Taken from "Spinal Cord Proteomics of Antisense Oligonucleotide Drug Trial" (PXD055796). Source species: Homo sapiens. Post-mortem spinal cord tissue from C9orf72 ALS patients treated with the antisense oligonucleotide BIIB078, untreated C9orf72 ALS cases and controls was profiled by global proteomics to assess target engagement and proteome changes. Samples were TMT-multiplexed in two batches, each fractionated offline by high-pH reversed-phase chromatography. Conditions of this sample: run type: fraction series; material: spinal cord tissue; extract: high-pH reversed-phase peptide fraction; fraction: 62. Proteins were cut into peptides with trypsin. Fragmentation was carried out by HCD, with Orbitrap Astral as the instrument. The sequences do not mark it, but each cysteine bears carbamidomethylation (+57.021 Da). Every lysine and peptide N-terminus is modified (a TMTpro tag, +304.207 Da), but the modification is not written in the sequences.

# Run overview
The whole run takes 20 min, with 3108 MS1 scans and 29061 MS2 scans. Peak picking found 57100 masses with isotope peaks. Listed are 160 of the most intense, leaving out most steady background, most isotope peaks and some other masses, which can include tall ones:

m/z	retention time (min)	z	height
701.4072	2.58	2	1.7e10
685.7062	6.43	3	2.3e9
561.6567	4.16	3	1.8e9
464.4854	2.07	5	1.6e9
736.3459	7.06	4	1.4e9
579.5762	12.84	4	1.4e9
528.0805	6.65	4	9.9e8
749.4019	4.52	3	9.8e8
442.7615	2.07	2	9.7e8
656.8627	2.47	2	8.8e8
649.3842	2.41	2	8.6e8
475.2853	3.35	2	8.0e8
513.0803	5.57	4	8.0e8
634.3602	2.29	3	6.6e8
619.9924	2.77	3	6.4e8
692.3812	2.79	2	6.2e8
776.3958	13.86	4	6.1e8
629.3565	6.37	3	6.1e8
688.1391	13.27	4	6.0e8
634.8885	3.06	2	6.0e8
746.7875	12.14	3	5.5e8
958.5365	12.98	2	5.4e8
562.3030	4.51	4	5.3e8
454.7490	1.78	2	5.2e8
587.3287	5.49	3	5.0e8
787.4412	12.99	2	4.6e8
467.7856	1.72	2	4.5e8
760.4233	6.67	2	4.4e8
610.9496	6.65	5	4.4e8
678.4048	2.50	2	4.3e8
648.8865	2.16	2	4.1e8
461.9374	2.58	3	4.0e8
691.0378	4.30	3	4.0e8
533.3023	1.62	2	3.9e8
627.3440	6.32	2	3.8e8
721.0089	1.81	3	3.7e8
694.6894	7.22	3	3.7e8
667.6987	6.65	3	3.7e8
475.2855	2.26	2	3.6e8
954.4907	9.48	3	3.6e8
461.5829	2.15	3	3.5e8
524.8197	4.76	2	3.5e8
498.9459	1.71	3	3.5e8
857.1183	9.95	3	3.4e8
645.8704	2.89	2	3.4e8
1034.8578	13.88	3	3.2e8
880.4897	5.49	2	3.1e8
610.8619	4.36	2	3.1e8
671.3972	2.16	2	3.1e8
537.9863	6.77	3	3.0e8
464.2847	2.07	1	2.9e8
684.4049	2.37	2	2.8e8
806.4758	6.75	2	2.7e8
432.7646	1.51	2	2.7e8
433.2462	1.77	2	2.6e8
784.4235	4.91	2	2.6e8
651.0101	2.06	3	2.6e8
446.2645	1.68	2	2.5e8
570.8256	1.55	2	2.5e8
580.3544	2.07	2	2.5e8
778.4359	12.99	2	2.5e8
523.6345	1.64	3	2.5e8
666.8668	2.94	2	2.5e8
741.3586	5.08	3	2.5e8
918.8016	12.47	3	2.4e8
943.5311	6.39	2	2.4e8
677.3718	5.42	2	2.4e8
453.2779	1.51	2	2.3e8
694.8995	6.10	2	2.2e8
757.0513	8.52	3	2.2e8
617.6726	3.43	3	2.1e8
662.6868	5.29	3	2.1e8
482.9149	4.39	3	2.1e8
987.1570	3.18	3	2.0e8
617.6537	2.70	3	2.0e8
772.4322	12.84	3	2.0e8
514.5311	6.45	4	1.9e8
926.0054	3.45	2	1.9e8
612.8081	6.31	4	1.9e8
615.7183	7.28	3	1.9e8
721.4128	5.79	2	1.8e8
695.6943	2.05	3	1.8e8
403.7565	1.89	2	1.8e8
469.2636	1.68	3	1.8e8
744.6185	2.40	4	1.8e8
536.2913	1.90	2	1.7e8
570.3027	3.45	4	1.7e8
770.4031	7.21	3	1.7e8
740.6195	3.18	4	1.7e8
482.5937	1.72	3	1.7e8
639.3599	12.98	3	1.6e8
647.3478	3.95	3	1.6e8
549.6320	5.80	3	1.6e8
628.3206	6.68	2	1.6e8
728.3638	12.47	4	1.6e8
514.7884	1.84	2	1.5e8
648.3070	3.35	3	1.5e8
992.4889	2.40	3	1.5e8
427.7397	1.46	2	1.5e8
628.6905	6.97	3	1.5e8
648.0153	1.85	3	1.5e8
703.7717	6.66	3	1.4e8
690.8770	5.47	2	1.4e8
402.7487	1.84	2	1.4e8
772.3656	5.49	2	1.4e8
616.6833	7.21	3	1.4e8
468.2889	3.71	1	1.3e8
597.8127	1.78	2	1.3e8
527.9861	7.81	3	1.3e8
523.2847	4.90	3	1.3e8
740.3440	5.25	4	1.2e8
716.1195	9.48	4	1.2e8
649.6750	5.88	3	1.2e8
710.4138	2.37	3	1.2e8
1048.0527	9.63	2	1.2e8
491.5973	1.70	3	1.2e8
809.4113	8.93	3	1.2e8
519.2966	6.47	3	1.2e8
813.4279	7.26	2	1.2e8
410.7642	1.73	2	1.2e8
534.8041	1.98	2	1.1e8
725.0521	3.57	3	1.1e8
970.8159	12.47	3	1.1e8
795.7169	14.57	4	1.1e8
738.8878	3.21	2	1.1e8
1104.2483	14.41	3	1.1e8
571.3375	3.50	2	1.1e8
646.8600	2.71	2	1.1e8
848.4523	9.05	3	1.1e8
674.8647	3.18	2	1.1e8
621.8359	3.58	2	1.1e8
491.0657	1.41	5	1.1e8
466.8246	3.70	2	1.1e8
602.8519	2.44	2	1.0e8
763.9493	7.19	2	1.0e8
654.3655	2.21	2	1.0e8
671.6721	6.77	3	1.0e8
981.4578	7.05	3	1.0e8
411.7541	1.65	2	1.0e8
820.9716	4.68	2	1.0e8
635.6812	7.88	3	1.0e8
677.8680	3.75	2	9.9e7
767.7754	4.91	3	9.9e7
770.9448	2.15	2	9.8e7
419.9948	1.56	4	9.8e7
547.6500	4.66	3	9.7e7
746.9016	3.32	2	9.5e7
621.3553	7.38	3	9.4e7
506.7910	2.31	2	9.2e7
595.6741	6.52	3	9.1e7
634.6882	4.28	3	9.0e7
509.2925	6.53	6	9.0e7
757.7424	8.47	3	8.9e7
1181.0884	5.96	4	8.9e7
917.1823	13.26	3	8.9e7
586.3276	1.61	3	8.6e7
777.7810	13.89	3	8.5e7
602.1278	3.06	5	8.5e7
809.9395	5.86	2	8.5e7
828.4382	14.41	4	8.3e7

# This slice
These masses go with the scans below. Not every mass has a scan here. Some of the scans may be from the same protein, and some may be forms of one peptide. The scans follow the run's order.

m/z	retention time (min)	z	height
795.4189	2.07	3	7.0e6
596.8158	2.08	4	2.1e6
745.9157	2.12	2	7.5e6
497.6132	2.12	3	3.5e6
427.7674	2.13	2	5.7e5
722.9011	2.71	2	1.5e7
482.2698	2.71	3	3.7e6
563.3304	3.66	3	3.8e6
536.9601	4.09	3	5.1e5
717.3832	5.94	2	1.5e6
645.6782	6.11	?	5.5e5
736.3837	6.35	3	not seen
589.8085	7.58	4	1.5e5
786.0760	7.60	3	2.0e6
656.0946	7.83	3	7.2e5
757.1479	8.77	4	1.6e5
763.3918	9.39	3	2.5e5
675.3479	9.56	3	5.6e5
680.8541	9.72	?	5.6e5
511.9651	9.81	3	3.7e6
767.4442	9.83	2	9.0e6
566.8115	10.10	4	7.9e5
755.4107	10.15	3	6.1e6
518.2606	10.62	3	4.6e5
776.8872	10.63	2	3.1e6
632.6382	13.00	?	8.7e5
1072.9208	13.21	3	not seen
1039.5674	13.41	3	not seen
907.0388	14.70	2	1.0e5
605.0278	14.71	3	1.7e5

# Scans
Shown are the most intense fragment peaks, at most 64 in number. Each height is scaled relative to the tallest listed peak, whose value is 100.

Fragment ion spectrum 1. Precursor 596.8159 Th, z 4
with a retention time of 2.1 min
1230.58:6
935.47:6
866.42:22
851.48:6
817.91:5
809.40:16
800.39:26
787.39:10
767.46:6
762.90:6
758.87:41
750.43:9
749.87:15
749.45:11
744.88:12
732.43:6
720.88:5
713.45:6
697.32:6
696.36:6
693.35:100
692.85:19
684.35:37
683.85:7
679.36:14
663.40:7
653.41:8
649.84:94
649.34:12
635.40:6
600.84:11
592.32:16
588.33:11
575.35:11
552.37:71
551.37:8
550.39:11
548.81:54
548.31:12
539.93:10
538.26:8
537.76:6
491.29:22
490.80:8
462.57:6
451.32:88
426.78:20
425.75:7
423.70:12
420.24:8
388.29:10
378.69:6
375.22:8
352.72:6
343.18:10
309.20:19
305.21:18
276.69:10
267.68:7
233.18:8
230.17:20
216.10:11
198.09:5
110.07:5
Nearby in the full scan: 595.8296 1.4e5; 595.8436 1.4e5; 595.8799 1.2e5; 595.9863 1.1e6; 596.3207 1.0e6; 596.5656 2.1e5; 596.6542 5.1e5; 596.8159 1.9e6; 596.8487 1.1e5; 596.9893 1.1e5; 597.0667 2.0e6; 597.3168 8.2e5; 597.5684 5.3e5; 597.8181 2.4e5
Candidates, best first:
1. DKEDSDSMTNTTK [99%]
Protein: Protein AHNAK2 (AHNAK2, Q8IVF2)
Matched peaks: 451.32 (y1); 552.37 (y2); 276.69 (y2^2); 653.41 (y3); 767.46 (y4); 420.24 (b1); 426.78 (b2^2); 491.29 (b3^2); 548.81 (b4^2); 592.32 (b5^2); 649.84 (b6^2); 693.35 (b7^2); 758.87 (b8^2); 809.40 (b9^2); 866.42 (b10^2); 267.68 (y2-H2O^2); 635.40 (y3-H2O); 749.45 (y4-H2O); 750.43 (y4-NH3); 375.22 (y4-H2O^2); 851.48 (y5-NH3); 425.75 (y5-H2O^2); 684.35 (b7-H2O^2); 749.87 (b8-H2O^2); 800.39 (b9-H2O^2); 198.09 (internal TN-H2O); 216.10 (internal TN); 305.21 (cleaved tag)

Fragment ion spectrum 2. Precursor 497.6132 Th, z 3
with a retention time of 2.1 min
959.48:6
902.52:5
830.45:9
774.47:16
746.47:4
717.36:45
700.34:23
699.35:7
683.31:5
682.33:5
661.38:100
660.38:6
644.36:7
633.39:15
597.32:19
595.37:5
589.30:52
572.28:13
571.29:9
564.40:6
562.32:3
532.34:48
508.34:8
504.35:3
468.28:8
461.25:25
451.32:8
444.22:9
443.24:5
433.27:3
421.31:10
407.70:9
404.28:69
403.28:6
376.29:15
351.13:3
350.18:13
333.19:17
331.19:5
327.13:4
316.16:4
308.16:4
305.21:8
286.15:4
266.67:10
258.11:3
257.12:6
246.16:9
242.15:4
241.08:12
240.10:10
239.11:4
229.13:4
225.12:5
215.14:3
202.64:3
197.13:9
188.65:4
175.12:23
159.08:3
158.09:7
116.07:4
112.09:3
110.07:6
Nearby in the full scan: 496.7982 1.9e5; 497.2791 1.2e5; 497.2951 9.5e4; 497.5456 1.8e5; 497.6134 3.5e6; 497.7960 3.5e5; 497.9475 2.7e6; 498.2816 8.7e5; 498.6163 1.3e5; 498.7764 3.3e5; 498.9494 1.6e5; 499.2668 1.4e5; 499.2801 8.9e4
Candidates, best first:
1. VQELQQQSAR [99%]
Protein: Myosin-14 (MYH14, Q7Z406)
Matched peaks: 175.12 (y1); 246.16 (y2); 333.19 (y3); 461.25 (y4); 589.30 (y5); 717.36 (y6); 830.45 (y7); 959.48 (y8); 404.28 (b1); 532.34 (b2); 661.38 (b3); 774.47 (b4); 902.52 (b5); 158.09 (y1-NH3); 229.13 (y2-NH3); 316.16 (y3-NH3); 443.24 (y4-H2O); 444.22 (y4-NH3); 571.29 (y5-H2O); 572.28 (y5-NH3); 286.15 (y5-H2O^2); 699.35 (y6-H2O); 700.34 (y6-NH3); 350.18 (y6-H2O^2); 644.36 (b3-NH3); 376.29 (a1); 633.39 (a3); 746.47 (a4); 159.08 (internal SA); 240.10 (internal QE-H2O); 242.15 (internal LQ); 257.12 (internal QQ); 258.11 (internal QE); 112.09 (immonium R-NH3); 305.21 (cleaved tag)

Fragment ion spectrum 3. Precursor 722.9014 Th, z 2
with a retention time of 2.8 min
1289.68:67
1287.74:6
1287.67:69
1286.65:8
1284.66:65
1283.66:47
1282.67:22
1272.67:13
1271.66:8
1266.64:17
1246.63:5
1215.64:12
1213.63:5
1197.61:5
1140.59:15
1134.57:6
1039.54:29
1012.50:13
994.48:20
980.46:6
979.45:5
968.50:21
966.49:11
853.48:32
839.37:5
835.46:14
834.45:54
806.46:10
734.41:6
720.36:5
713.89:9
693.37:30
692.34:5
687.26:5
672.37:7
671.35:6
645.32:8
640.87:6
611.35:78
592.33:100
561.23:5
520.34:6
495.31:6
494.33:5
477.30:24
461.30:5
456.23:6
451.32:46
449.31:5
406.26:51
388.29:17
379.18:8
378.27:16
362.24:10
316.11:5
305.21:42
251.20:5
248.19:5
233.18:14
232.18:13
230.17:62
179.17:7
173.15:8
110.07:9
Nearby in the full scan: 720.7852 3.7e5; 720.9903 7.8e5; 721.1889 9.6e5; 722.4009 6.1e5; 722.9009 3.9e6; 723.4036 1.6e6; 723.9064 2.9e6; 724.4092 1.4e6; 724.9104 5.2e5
Candidates, best first:
1. TADEICK [98%]
Protein: Formin-like protein 2 (FMNL2, Q96PY5)
Matched peaks: 451.32 (y1); 611.35 (y2); 853.48 (y4); 968.50 (y5); 1039.54 (y6); 406.26 (b1); 477.30 (b2); 592.33 (b3); 834.45 (b5); 994.48 (b6); 835.46 (y4-H2O); 378.27 (a1); 449.31 (a2); 806.46 (a5); 966.49 (a6); 713.89 (precursor-H2O^2); 316.11 (internal ADE); 305.21 (cleaved tag)

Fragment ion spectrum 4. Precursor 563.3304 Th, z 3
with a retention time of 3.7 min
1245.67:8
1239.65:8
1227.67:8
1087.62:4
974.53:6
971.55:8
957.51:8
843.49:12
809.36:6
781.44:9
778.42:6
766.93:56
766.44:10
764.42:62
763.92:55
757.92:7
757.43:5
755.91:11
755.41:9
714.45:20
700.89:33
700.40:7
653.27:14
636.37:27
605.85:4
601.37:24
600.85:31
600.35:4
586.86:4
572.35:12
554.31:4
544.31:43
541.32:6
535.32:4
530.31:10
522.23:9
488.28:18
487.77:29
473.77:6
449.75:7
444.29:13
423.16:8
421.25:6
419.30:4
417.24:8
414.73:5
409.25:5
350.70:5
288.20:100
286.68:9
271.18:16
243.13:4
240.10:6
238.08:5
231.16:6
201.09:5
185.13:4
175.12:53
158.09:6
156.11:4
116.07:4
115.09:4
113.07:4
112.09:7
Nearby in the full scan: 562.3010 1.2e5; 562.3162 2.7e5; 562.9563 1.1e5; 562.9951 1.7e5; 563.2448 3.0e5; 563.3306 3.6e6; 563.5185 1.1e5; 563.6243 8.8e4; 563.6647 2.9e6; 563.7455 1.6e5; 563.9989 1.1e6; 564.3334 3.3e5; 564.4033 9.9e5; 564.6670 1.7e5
Candidates, best first:
1. RQQQELIAELR [99%]
Protein: Formin-like protein 2 (FMNL2, Q96PY5)
Matched peaks: 175.12 (y1); 288.20 (y2); 417.24 (y3); 488.28 (y4); 601.37 (y5); 714.45 (y6); 843.49 (y7); 971.55 (y8); 1227.67 (y10); 231.16 (b1^2); 974.53 (b5); 487.77 (b5^2); 1087.62 (b6); 544.31 (b6^2); 600.85 (b7^2); 636.37 (b8^2); 700.89 (b9^2); 757.43 (b10^2); 158.09 (y1-NH3); 271.18 (y2-NH3); 572.35 (b2-NH3); 286.68 (b2-NH3^2); 700.40 (b3-NH3); 350.70 (b3-NH3^2); 414.73 (b4-NH3^2); 957.51 (b5-NH3); 185.13 (internal IA); 201.09 (internal AE); 243.13 (internal EL); 112.09 (immonium R-NH3)

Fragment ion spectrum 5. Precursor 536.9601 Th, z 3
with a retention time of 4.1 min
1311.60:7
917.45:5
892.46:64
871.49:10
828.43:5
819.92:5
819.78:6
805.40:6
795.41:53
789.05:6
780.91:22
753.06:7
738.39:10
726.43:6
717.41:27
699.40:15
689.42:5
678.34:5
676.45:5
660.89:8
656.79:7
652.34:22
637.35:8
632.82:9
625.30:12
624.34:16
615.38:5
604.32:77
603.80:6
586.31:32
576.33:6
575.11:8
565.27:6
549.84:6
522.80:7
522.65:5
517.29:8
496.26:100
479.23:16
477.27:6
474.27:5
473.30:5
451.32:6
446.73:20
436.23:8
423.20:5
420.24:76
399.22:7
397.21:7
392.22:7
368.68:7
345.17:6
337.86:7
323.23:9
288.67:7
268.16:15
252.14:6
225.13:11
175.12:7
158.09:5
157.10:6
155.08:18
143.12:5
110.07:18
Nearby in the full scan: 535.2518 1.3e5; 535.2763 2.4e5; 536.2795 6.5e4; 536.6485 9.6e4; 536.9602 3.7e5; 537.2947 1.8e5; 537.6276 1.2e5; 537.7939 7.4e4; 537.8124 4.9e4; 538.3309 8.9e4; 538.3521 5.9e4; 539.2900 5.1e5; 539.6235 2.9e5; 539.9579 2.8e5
Candidates, best first:
1. DPSLPGLEPSHR [99%]
Protein: Acyl-CoA dehydrogenase family member 10 (ACAD10, Q6JQN1)
Matched peaks: 175.12 (y1); 496.26 (y4); 625.30 (y5); 738.39 (y6); 795.41 (y7); 892.46 (y8); 446.73 (y8^2); 420.24 (b1); 517.29 (b2); 604.32 (b3); 717.41 (b4); 871.49 (b6); 158.09 (y1-NH3); 479.23 (y4-NH3); 586.31 (b3-H2O); 699.40 (b4-H2O); 576.33 (a3); 689.42 (a4); 155.08 (internal PG); 268.16 (internal LPG); 397.21 (internal PGLE); 110.07 (immonium H)

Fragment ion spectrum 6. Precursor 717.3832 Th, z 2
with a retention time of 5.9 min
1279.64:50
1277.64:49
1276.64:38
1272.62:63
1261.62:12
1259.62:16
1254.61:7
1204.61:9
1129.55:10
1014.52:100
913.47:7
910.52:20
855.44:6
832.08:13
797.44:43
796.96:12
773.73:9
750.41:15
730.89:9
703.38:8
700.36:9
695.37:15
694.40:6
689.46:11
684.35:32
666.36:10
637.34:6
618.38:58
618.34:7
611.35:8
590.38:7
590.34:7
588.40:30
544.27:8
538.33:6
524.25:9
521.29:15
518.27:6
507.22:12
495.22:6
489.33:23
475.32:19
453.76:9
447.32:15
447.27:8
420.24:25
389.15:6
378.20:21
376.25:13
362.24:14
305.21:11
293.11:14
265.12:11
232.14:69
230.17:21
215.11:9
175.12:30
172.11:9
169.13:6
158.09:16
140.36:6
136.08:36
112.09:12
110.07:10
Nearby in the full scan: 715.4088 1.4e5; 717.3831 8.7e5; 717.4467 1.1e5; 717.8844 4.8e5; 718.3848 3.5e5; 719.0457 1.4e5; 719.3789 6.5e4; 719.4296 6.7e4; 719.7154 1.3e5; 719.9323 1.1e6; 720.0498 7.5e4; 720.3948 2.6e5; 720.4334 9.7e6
Candidates, best first:
1. DTYLLYEGR [99%]
Protein: Translational activator of cytochrome c oxidase 1 (TACO1, Q9BSH4)
Matched peaks: 175.12 (y1); 232.14 (y2); 524.25 (y4); 637.34 (y5); 750.41 (y6); 913.47 (y7); 1014.52 (y8); 420.24 (b1); 521.29 (b2); 684.35 (b3); 797.44 (b4); 910.52 (b5); 158.09 (y1-NH3); 215.11 (y2-NH3); 507.22 (y4-NH3); 378.20 (internal TYL); 112.09 (immonium R-NH3); 136.08 (immonium Y); 305.21 (cleaved tag)

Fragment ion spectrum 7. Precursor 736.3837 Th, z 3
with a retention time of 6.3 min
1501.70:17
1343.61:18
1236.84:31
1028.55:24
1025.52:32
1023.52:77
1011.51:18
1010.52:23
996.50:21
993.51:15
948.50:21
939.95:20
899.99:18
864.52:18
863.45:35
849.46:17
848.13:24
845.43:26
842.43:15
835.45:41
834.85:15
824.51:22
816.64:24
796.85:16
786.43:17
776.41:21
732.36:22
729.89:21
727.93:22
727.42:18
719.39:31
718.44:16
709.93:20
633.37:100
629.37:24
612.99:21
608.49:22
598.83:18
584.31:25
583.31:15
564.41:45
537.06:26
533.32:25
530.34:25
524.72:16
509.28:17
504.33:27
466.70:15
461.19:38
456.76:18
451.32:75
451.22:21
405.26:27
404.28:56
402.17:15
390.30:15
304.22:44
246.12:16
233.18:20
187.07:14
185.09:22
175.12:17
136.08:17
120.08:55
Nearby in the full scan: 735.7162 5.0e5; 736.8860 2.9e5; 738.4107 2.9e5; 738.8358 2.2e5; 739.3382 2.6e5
Candidates, best first:
1. VEADGSFPSM(ox)QGDLK with an M+2 precursor [85%]
2. VEADGSFP(ox)SMQGDLK with an M+2 precursor [15%]
Localization is not certain.
Protein: Protein AHNAK2 (AHNAK2, Q8IVF2)
Matched peaks for the first candidate: 451.32 (y1); 564.41 (y2); 864.52 (y5); 404.28 (b1); 533.32 (b2); 719.39 (b4); 776.41 (b5); 863.45 (b6); 1010.52 (b7); 718.44 (y4-H2O); 845.43 (b6-H2O); 835.45 (a6); 120.08 (immonium F)

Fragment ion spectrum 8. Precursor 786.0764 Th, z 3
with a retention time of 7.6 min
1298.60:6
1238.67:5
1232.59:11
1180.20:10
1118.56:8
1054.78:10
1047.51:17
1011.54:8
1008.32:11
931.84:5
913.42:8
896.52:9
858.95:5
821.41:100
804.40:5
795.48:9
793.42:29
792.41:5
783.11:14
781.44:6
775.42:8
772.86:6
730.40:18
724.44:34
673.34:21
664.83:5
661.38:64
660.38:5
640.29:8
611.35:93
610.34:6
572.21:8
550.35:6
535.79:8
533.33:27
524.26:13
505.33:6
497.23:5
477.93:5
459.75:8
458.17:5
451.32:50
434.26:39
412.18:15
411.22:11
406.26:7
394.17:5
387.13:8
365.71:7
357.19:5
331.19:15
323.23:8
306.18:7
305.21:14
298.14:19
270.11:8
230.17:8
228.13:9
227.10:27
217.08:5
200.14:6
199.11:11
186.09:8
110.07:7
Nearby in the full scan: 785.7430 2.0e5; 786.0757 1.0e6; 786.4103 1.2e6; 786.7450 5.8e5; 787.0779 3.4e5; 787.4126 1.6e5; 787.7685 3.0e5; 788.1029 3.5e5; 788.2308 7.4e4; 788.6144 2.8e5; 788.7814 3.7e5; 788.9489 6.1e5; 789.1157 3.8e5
Candidates, best first:
1. EVQCPEANIDTALCK [99%]
Protein: Protein AHNAK2 (AHNAK2, Q8IVF2)
Matched peaks: 451.32 (y1); 611.35 (y2); 306.18 (y2^2); 724.44 (y3); 795.48 (y4); 896.52 (y5); 1011.54 (y6); 1238.67 (y8); 434.26 (b1); 533.33 (b2); 661.38 (b3); 821.41 (b4); 1047.51 (b6); 1118.56 (b7); 1232.59 (b8); 406.26 (a1); 505.33 (a2); 793.42 (a4); 186.09 (internal AN); 199.11 (internal PE-CO); 200.14 (internal VQ-CO); 217.08 (internal DT); 227.10 (internal PE); 228.13 (internal VQ); 298.14 (internal PEA); 387.13 (internal CPE); 412.18 (internal PEAN); 458.17 (internal CPEA); 640.29 (internal PEANID); 305.21 (cleaved tag)

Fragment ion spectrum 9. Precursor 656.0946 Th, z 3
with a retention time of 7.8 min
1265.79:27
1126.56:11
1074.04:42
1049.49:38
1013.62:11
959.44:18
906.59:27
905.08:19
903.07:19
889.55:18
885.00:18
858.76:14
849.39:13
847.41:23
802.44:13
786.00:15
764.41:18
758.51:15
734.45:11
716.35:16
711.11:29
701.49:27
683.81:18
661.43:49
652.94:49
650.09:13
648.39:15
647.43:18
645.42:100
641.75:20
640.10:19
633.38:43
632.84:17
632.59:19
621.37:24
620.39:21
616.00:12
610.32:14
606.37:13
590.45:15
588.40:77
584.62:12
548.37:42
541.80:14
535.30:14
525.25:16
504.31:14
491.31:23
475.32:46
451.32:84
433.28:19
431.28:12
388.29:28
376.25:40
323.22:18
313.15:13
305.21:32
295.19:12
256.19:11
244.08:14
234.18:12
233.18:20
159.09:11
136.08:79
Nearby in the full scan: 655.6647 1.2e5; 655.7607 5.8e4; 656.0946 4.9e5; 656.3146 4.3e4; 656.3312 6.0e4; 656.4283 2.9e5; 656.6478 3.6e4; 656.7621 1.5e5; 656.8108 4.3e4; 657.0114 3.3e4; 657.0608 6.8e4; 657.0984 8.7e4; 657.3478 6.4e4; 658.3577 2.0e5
Candidates, best first:
1. AVLIGMKPPK [99%]
Protein: La-related protein 6 (LARP6, Q9BRS8)
Matched peaks: 451.32 (y1); 548.37 (y2); 645.42 (y3); 323.22 (y3^2); 1265.79 (y6); 376.25 (b1); 475.32 (b2); 588.40 (b3); 701.49 (b4); 758.51 (b5); 889.55 (b6); 661.43 (b7^2); 650.09 (precursor-H2O^3); 621.37 (internal GMK); 305.21 (cleaved tag)

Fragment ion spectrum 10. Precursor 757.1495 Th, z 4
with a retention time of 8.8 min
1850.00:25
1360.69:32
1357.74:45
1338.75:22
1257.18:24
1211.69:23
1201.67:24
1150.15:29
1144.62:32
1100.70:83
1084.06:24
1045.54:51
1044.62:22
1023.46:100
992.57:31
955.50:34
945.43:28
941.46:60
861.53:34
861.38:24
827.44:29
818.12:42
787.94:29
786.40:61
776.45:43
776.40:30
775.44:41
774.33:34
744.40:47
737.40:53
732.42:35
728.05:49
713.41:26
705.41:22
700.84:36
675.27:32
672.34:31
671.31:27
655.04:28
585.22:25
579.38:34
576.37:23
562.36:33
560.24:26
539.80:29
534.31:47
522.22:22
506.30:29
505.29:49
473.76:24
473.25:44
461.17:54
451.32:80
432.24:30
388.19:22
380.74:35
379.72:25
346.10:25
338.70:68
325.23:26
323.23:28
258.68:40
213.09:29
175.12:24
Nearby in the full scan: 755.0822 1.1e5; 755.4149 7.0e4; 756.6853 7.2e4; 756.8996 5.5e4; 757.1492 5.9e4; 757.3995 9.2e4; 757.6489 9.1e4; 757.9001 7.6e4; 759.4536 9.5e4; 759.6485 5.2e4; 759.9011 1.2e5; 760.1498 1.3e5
Candidates, best first:
1. AEVTAPDGEVSLPSM(ox)EVDVQAQK with an M+1 precursor [65%]
2. AEVTAPDGEVSLP(ox)SMEVDVQAQK with an M+1 precursor [20%]
Localization is not certain.
Protein: Protein AHNAK2 (AHNAK2, Q8IVF2)
Matched peaks for the first candidate: 451.32 (y1); 579.38 (y2); 992.57 (y6); 776.40 (y11^2); 505.29 (b2); 705.41 (b4); 776.45 (b5); 1045.54 (b8); 1360.69 (b11); 562.36 (y2-NH3); 744.40 (y11-CH4SO^2); 576.37 (a3)

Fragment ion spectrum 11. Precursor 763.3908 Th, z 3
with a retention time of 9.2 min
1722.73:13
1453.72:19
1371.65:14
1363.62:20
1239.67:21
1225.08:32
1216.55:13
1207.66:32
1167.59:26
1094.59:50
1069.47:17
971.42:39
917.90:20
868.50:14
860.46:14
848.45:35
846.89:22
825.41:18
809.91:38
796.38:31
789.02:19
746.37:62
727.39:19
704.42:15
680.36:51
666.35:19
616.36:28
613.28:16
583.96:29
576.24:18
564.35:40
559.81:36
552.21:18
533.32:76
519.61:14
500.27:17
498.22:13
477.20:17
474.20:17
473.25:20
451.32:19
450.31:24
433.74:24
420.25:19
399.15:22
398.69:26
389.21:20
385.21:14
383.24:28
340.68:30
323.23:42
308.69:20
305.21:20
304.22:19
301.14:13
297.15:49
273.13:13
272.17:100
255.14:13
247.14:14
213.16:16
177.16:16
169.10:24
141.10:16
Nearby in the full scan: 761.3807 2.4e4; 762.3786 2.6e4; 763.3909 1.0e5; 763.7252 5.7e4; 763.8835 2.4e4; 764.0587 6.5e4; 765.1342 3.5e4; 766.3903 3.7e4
Candidates, best first:
1. EVM(ox)PAQSMPLPTELGDPR [90%]
Protein: Protein AHNAK2 (AHNAK2, Q8IVF2)
Matched peaks: 272.17 (y2); 1094.59 (y10); 533.32 (b2); 680.36 (b3); 848.45 (b5); 255.14 (y2-NH3); 616.36 (b3-CH4SO); 297.15 (internal PAQ); 613.28 (internal PTELGD); 305.21 (cleaved tag)

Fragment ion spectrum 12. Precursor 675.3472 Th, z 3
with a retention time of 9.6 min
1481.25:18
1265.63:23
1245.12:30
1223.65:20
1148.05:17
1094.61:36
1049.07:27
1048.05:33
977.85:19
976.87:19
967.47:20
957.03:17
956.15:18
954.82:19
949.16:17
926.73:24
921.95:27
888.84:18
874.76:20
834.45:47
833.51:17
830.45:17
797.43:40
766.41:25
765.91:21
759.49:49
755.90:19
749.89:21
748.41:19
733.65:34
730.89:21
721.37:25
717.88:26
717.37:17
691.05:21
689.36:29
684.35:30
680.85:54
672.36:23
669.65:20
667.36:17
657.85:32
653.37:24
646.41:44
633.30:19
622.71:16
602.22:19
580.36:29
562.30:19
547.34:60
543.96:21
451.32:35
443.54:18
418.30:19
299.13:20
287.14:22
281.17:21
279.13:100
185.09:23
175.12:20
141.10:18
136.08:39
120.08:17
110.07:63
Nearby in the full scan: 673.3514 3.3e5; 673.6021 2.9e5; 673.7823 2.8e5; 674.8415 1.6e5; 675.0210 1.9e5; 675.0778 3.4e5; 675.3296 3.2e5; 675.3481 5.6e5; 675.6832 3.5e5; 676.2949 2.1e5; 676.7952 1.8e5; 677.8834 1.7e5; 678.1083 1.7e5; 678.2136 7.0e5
Candidates, best first:
1. IEVLYGDEHVAQSPY [99%]
Protein: Protein O-glucosyltransferase 3 (POGLUT3, Q7Z4H8)
Matched peaks: 279.13 (y2); 418.30 (b1); 547.34 (b2); 646.41 (b3); 759.49 (b4); 1094.61 (b7); 1223.65 (b8); 680.85 (b9^2); 765.91 (b11^2); 287.14 (internal AQS); 110.07 (immonium H); 136.08 (immonium Y); 766.41 (b11^2 M+1)

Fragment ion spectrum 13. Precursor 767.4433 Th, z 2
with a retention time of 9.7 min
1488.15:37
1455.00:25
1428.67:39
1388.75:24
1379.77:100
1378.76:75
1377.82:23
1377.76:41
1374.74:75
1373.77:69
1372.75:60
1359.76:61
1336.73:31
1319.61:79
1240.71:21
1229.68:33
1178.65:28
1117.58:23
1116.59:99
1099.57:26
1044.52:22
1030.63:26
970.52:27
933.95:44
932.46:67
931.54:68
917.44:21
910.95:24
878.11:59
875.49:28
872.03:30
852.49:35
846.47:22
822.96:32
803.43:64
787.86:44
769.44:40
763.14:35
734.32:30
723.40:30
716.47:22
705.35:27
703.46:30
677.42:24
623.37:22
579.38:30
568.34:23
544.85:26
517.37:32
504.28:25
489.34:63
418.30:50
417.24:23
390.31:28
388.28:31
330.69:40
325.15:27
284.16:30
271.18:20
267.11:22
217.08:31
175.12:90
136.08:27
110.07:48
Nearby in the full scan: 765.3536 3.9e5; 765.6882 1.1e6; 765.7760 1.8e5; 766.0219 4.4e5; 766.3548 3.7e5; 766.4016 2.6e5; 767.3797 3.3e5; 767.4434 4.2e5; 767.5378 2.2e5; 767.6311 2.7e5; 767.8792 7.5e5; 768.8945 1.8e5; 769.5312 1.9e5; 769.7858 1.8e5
Candidates, best first:
1. LALEAEVSELR [99%]
Protein: Myosin-14 (MYH14, Q7Z406)
Matched peaks: 175.12 (y1); 417.24 (y3); 504.28 (y4); 803.43 (y7); 932.46 (y8); 1116.59 (y10); 418.30 (b1); 489.34 (b2); 931.54 (b6); 1030.63 (b7); 1359.76 (b10); 271.18 (y2-NH3); 1099.57 (y10-NH3); 390.31 (a1)

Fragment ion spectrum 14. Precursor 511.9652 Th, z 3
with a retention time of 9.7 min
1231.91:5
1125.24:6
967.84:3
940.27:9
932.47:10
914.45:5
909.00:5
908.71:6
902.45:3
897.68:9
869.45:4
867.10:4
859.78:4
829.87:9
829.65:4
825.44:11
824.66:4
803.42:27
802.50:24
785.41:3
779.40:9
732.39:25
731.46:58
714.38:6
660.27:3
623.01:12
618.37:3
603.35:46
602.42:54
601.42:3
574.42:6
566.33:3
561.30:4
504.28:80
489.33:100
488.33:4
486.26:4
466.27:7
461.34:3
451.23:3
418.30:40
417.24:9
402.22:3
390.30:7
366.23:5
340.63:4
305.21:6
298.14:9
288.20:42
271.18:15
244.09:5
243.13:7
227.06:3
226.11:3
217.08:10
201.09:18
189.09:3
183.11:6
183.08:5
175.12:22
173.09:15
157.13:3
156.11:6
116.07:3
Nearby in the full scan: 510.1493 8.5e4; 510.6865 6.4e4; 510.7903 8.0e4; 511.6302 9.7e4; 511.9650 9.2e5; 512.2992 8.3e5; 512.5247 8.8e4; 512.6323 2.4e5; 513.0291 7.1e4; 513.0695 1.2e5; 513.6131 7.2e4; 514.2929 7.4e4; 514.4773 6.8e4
The same neutral mass as scan 13, at another charge and at about the same time. Shared peaks include that scan's b1, b2, y1, y3, y4, y7 and y8.
Candidates, best first:
1. LALEAEVSELR [99%]
Protein: Myosin-14 (MYH14, Q7Z406)
Matched peaks: 175.12 (y1); 288.20 (y2); 417.24 (y3); 504.28 (y4); 603.35 (y5); 732.39 (y6); 803.42 (y7); 402.22 (y7^2); 932.47 (y8); 418.30 (b1); 489.33 (b2); 602.42 (b3); 731.46 (b4); 802.50 (b5); 271.18 (y2-NH3); 486.26 (y4-H2O); 714.38 (y6-H2O); 785.41 (y7-H2O); 914.45 (y8-H2O); 390.30 (a1); 461.34 (a2); 574.42 (a3); 173.09 (internal EA-CO); 183.08 (internal EA-H2O); 189.09 (internal SE-CO); 201.09 (internal EA); 217.08 (internal SE); 243.13 (internal LE); 305.21 (cleaved tag)

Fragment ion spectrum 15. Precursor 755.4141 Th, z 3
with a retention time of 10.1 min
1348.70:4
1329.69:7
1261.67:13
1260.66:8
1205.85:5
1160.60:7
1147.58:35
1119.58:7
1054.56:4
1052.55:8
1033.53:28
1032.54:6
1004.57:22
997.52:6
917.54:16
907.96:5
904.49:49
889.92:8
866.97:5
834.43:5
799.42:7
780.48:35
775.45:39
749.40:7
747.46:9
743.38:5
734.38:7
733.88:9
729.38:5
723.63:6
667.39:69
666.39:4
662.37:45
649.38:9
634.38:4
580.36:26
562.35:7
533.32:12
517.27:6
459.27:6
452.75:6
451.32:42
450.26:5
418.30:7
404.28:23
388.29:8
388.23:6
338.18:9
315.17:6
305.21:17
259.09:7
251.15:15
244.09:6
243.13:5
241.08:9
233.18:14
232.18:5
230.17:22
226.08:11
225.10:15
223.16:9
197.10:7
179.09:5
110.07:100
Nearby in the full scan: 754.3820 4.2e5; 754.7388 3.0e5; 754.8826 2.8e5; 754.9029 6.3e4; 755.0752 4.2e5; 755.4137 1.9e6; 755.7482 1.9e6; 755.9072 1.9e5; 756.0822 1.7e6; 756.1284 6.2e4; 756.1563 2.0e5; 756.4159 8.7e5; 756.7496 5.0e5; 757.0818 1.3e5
Candidates, best first:
1. VEELEENISHLSEK [99%]
Protein: Formin-like protein 2 (FMNL2, Q96PY5)
Matched peaks: 451.32 (y1); 580.36 (y2); 667.39 (y3); 780.48 (y4); 917.54 (y5); 459.27 (y5^2); 1004.57 (y6); 404.28 (b1); 533.32 (b2); 662.37 (b3); 775.45 (b4); 904.49 (b5); 1033.53 (b6); 1147.58 (b7); 1260.66 (b8); 799.42 (b11^2); 562.35 (y2-H2O); 649.38 (y3-H2O); 450.26 (y5-H2O^2); 1329.69 (b9-H2O); 834.43 (b12-NH3^2); 634.38 (a3); 1119.58 (a7); 749.40 (precursor-H2O^3); 197.10 (internal SH-CO); 223.16 (internal HL-CO); 225.10 (internal SH); 226.08 (internal EN-H2O); 241.08 (internal EE-H2O); 243.13 (internal EL); 244.09 (internal EN); 251.15 (internal HL); 259.09 (internal EE); 315.17 (internal NIS); 338.18 (internal ISH); 110.07 (immonium H); 305.21 (cleaved tag)

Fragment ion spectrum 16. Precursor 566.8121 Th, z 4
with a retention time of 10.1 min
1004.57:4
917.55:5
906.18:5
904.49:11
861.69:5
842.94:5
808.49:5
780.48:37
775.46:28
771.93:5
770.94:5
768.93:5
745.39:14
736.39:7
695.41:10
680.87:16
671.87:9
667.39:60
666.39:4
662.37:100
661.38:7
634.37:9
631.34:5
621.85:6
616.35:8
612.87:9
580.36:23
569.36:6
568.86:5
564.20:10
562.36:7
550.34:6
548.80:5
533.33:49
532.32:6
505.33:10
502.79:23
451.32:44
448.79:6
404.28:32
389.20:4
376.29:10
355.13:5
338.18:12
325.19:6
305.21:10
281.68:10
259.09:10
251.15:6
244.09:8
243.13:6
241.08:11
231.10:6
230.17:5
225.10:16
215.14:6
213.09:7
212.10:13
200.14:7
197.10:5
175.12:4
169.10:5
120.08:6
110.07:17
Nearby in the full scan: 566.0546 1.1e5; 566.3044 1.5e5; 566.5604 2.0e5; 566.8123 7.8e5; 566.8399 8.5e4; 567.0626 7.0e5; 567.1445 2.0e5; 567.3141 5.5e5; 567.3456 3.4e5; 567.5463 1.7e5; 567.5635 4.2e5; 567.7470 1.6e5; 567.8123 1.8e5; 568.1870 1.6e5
Same neutral mass as scan 15, in a different charge state and at about the same time. The peaks in common include that scan's b4, b5, y1, y2, y3, y4, y5 and y6.
Candidates, best first:
1. VEELEENISHLSEK [99%]
Protein: Formin-like protein 2 (FMNL2, Q96PY5)
Matched peaks: 451.32 (y1); 580.36 (y2); 667.39 (y3); 780.48 (y4); 917.55 (y5); 1004.57 (y6); 502.79 (y6^2); 616.35 (y8^2); 680.87 (y9^2); 745.39 (y10^2); 404.28 (b1); 533.33 (b2); 662.37 (b3); 775.46 (b4); 904.49 (b5); 842.94 (b12^2); 562.36 (y2-H2O); 281.68 (y2-H2O^2); 671.87 (y9-H2O^2); 736.39 (y10-H2O^2); 376.29 (a1); 505.33 (a2); 634.37 (a3); 197.10 (internal SH-CO); 215.14 (internal EL-CO); 225.10 (internal SH); 231.10 (internal EE-CO); 241.08 (internal EE-H2O); 243.13 (internal EL); 244.09 (internal EN); 251.15 (internal HL); 259.09 (internal EE); 338.18 (internal ISH); 110.07 (immonium H); 305.21 (cleaved tag)

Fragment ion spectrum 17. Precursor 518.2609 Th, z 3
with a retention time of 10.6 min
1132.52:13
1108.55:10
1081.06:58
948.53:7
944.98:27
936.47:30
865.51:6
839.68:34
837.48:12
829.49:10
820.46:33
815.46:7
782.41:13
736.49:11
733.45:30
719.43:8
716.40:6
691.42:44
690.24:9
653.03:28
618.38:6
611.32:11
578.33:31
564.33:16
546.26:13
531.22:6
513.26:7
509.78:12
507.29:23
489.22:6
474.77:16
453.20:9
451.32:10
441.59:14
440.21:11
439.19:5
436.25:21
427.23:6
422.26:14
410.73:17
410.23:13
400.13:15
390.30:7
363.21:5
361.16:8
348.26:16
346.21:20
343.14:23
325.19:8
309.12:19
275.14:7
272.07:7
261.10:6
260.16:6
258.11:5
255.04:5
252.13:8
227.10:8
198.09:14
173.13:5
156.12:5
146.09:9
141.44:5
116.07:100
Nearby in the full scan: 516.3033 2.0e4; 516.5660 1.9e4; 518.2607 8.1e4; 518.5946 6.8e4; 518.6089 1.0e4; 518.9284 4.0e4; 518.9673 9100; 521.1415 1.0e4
Candidates, best first:
1. MAALEQCLSEP [99%]
Protein: Neurochondrin (NCDN, Q9UBB6)
Matched peaks: 116.07 (y1); 436.25 (b1); 507.29 (b2); 578.33 (b3); 691.42 (b4); 820.46 (b5); 1108.55 (b7); 227.10 (y2-H2O); 531.22 (internal LEQC)

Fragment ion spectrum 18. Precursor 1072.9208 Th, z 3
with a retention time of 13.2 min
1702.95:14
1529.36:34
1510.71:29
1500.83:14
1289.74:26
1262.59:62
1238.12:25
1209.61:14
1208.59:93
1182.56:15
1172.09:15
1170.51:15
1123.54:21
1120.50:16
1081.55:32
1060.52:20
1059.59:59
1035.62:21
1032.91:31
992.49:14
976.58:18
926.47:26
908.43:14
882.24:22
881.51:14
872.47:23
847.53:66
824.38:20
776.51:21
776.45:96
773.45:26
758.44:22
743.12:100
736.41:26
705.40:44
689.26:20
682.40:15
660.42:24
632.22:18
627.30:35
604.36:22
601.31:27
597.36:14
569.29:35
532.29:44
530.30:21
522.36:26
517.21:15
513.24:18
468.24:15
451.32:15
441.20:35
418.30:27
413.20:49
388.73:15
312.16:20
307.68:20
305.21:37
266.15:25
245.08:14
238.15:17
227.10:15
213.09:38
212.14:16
Candidates, best first:
1. AEVTAPDVEVSLPSVEVDVEAPR(cit)AK [35%]
Protein: Protein AHNAK2 (AHNAK2, Q8IVF2), if the peptide is right
Matched peaks: 451.32 (y1); 522.36 (y2); 776.51 (y4); 847.53 (y5); 976.58 (y6); 1289.74 (y9); 604.36 (b3); 705.40 (b4); 776.45 (b5); 1500.83 (y11-NH3); 758.44 (b5-H2O); 312.16 (internal PDV); 413.20 (internal PSVE); 441.20 (internal PDVE); 627.30 (internal PDVEVS); 305.21 (cleaved tag)

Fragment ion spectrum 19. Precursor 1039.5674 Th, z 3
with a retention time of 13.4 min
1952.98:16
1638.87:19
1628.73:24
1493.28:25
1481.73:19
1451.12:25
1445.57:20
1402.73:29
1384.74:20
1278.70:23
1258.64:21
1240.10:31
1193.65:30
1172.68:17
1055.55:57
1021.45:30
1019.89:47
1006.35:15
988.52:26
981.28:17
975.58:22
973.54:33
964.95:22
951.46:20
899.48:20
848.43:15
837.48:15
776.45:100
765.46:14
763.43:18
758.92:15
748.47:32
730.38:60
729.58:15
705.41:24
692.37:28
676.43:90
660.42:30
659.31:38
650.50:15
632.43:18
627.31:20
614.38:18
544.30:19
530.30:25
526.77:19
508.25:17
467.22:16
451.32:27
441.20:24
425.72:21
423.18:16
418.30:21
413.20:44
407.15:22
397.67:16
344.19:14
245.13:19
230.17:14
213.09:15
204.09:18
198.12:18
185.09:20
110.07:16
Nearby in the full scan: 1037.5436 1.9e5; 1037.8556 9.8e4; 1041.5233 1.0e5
Candidates, best first:
1. AEVTAPDVEVSLPSVEVDVEAPGAK [90%]
Protein: Protein AHNAK2 (AHNAK2, Q8IVF2)
Matched peaks: 451.32 (y1); 676.43 (y4); 975.58 (y7); 705.41 (b4); 776.45 (b5); 988.52 (b7); 1402.73 (b11); 1384.74 (b11-H2O); 413.20 (internal PSVE); 441.20 (internal PDVE)

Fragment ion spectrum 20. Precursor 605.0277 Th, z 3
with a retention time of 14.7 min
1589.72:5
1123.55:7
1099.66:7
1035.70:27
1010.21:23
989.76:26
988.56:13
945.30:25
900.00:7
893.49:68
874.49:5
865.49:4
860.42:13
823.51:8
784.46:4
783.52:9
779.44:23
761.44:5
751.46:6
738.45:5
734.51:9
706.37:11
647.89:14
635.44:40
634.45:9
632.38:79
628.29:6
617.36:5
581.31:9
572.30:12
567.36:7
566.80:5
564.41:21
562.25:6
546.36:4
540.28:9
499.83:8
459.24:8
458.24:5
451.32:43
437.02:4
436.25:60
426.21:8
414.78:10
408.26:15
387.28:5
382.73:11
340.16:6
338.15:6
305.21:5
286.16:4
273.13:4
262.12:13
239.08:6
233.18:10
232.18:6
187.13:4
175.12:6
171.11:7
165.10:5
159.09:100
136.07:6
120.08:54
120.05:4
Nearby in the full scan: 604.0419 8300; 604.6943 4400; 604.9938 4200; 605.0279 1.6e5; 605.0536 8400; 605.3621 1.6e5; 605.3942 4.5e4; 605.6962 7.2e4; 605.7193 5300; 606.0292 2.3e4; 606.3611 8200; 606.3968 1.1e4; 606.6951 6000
Candidates, best first:
1. MPVFNWVALK [99%]
Protein: Formin-like protein 2 (FMNL2, Q96PY5)
Matched peaks: 451.32 (y1); 564.41 (y2); 635.44 (y3); 734.51 (y4); 436.25 (b1); 632.38 (b3); 779.44 (b4); 893.49 (b5); 761.44 (b4-H2O); 408.26 (a1); 865.49 (a5); 171.11 (internal VA); 262.12 (internal FN); 286.16 (internal WV); 458.24 (internal PVFN); 120.08 (immonium F); 159.09 (immonium W); 305.21 (cleaved tag)

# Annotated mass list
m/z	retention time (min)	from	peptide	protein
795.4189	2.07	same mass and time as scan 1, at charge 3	DKEDSDSMTNTTK	AHNAK2
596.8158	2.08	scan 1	DKEDSDSMTNTTK	AHNAK2
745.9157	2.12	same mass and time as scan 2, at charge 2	VQELQQQSAR	MYH14
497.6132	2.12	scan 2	VQELQQQSAR	MYH14
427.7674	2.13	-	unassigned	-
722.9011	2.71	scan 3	TADEICK	FMNL2
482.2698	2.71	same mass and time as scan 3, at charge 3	TADEICK	FMNL2
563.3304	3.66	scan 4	RQQQELIAELR	FMNL2
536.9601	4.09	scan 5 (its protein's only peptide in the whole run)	DPSLPGLEPSHR	ACAD10 (rests on one peptide)
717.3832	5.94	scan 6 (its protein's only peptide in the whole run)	DTYLLYEGR	TACO1 (rests on one peptide)
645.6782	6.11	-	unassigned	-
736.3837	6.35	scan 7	VEADGSFPSM(ox)QGDLK with an M+2 precursor (site uncertain)	AHNAK2
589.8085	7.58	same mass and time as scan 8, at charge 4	EVQCPEANIDTALCK	AHNAK2
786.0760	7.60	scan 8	EVQCPEANIDTALCK	AHNAK2
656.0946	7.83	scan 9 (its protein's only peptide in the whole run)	AVLIGMKPPK	LARP6 (rests on one peptide)
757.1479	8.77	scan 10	AEVTAPDGEVSLPSM(ox)EVDVQAQK with an M+1 precursor (site uncertain)	AHNAK2
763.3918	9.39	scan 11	EVM(ox)PAQSMPLPTELGDPR	AHNAK2
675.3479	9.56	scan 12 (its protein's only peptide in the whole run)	IEVLYGDEHVAQSPY	POGLUT3 (rests on one peptide)
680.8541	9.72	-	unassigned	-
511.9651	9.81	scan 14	LALEAEVSELR	MYH14
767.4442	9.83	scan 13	LALEAEVSELR	MYH14
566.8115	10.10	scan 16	VEELEENISHLSEK	FMNL2
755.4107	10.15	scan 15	VEELEENISHLSEK	FMNL2
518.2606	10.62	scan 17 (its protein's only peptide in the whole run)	MAALEQCLSEP	NCDN (rests on one peptide)
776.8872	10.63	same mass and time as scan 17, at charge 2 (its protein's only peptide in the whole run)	MAALEQCLSEP	NCDN (rests on one peptide)
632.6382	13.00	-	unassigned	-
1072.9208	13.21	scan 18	AEVTAPDVEVSLPSVEVDVEAPR(cit)AK (only a guess)	AHNAK2, if the peptide is right
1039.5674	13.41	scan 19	AEVTAPDVEVSLPSVEVDVEAPGAK	AHNAK2
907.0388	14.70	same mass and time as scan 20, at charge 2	MPVFNWVALK	FMNL2
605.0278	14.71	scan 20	MPVFNWVALK	FMNL2

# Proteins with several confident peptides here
- Scans 1, 7, 8, 10, 11 and 19: 6 peptides of Protein AHNAK2 (AHNAK2, Q8IVF2). These scans cover residues 386-403, 635-647, 950-972, 1115-1139, 2843-2857 and 5412-5426 of its 5795 residues. Scan 18 may belong here too.
- Scans 2, 13 and 14: 2 peptides of Myosin-14 (MYH14, Q7Z406). These scans cover residues 881-890 and 1244-1254 of its 1995 residues.
- Scans 3, 4, 15, 16 and 20: 4 peptides of Formin-like protein 2 (FMNL2, Q96PY5). These scans cover residues 395-408, 626-635, 712-718 and 1023-1033 of its 1086 residues.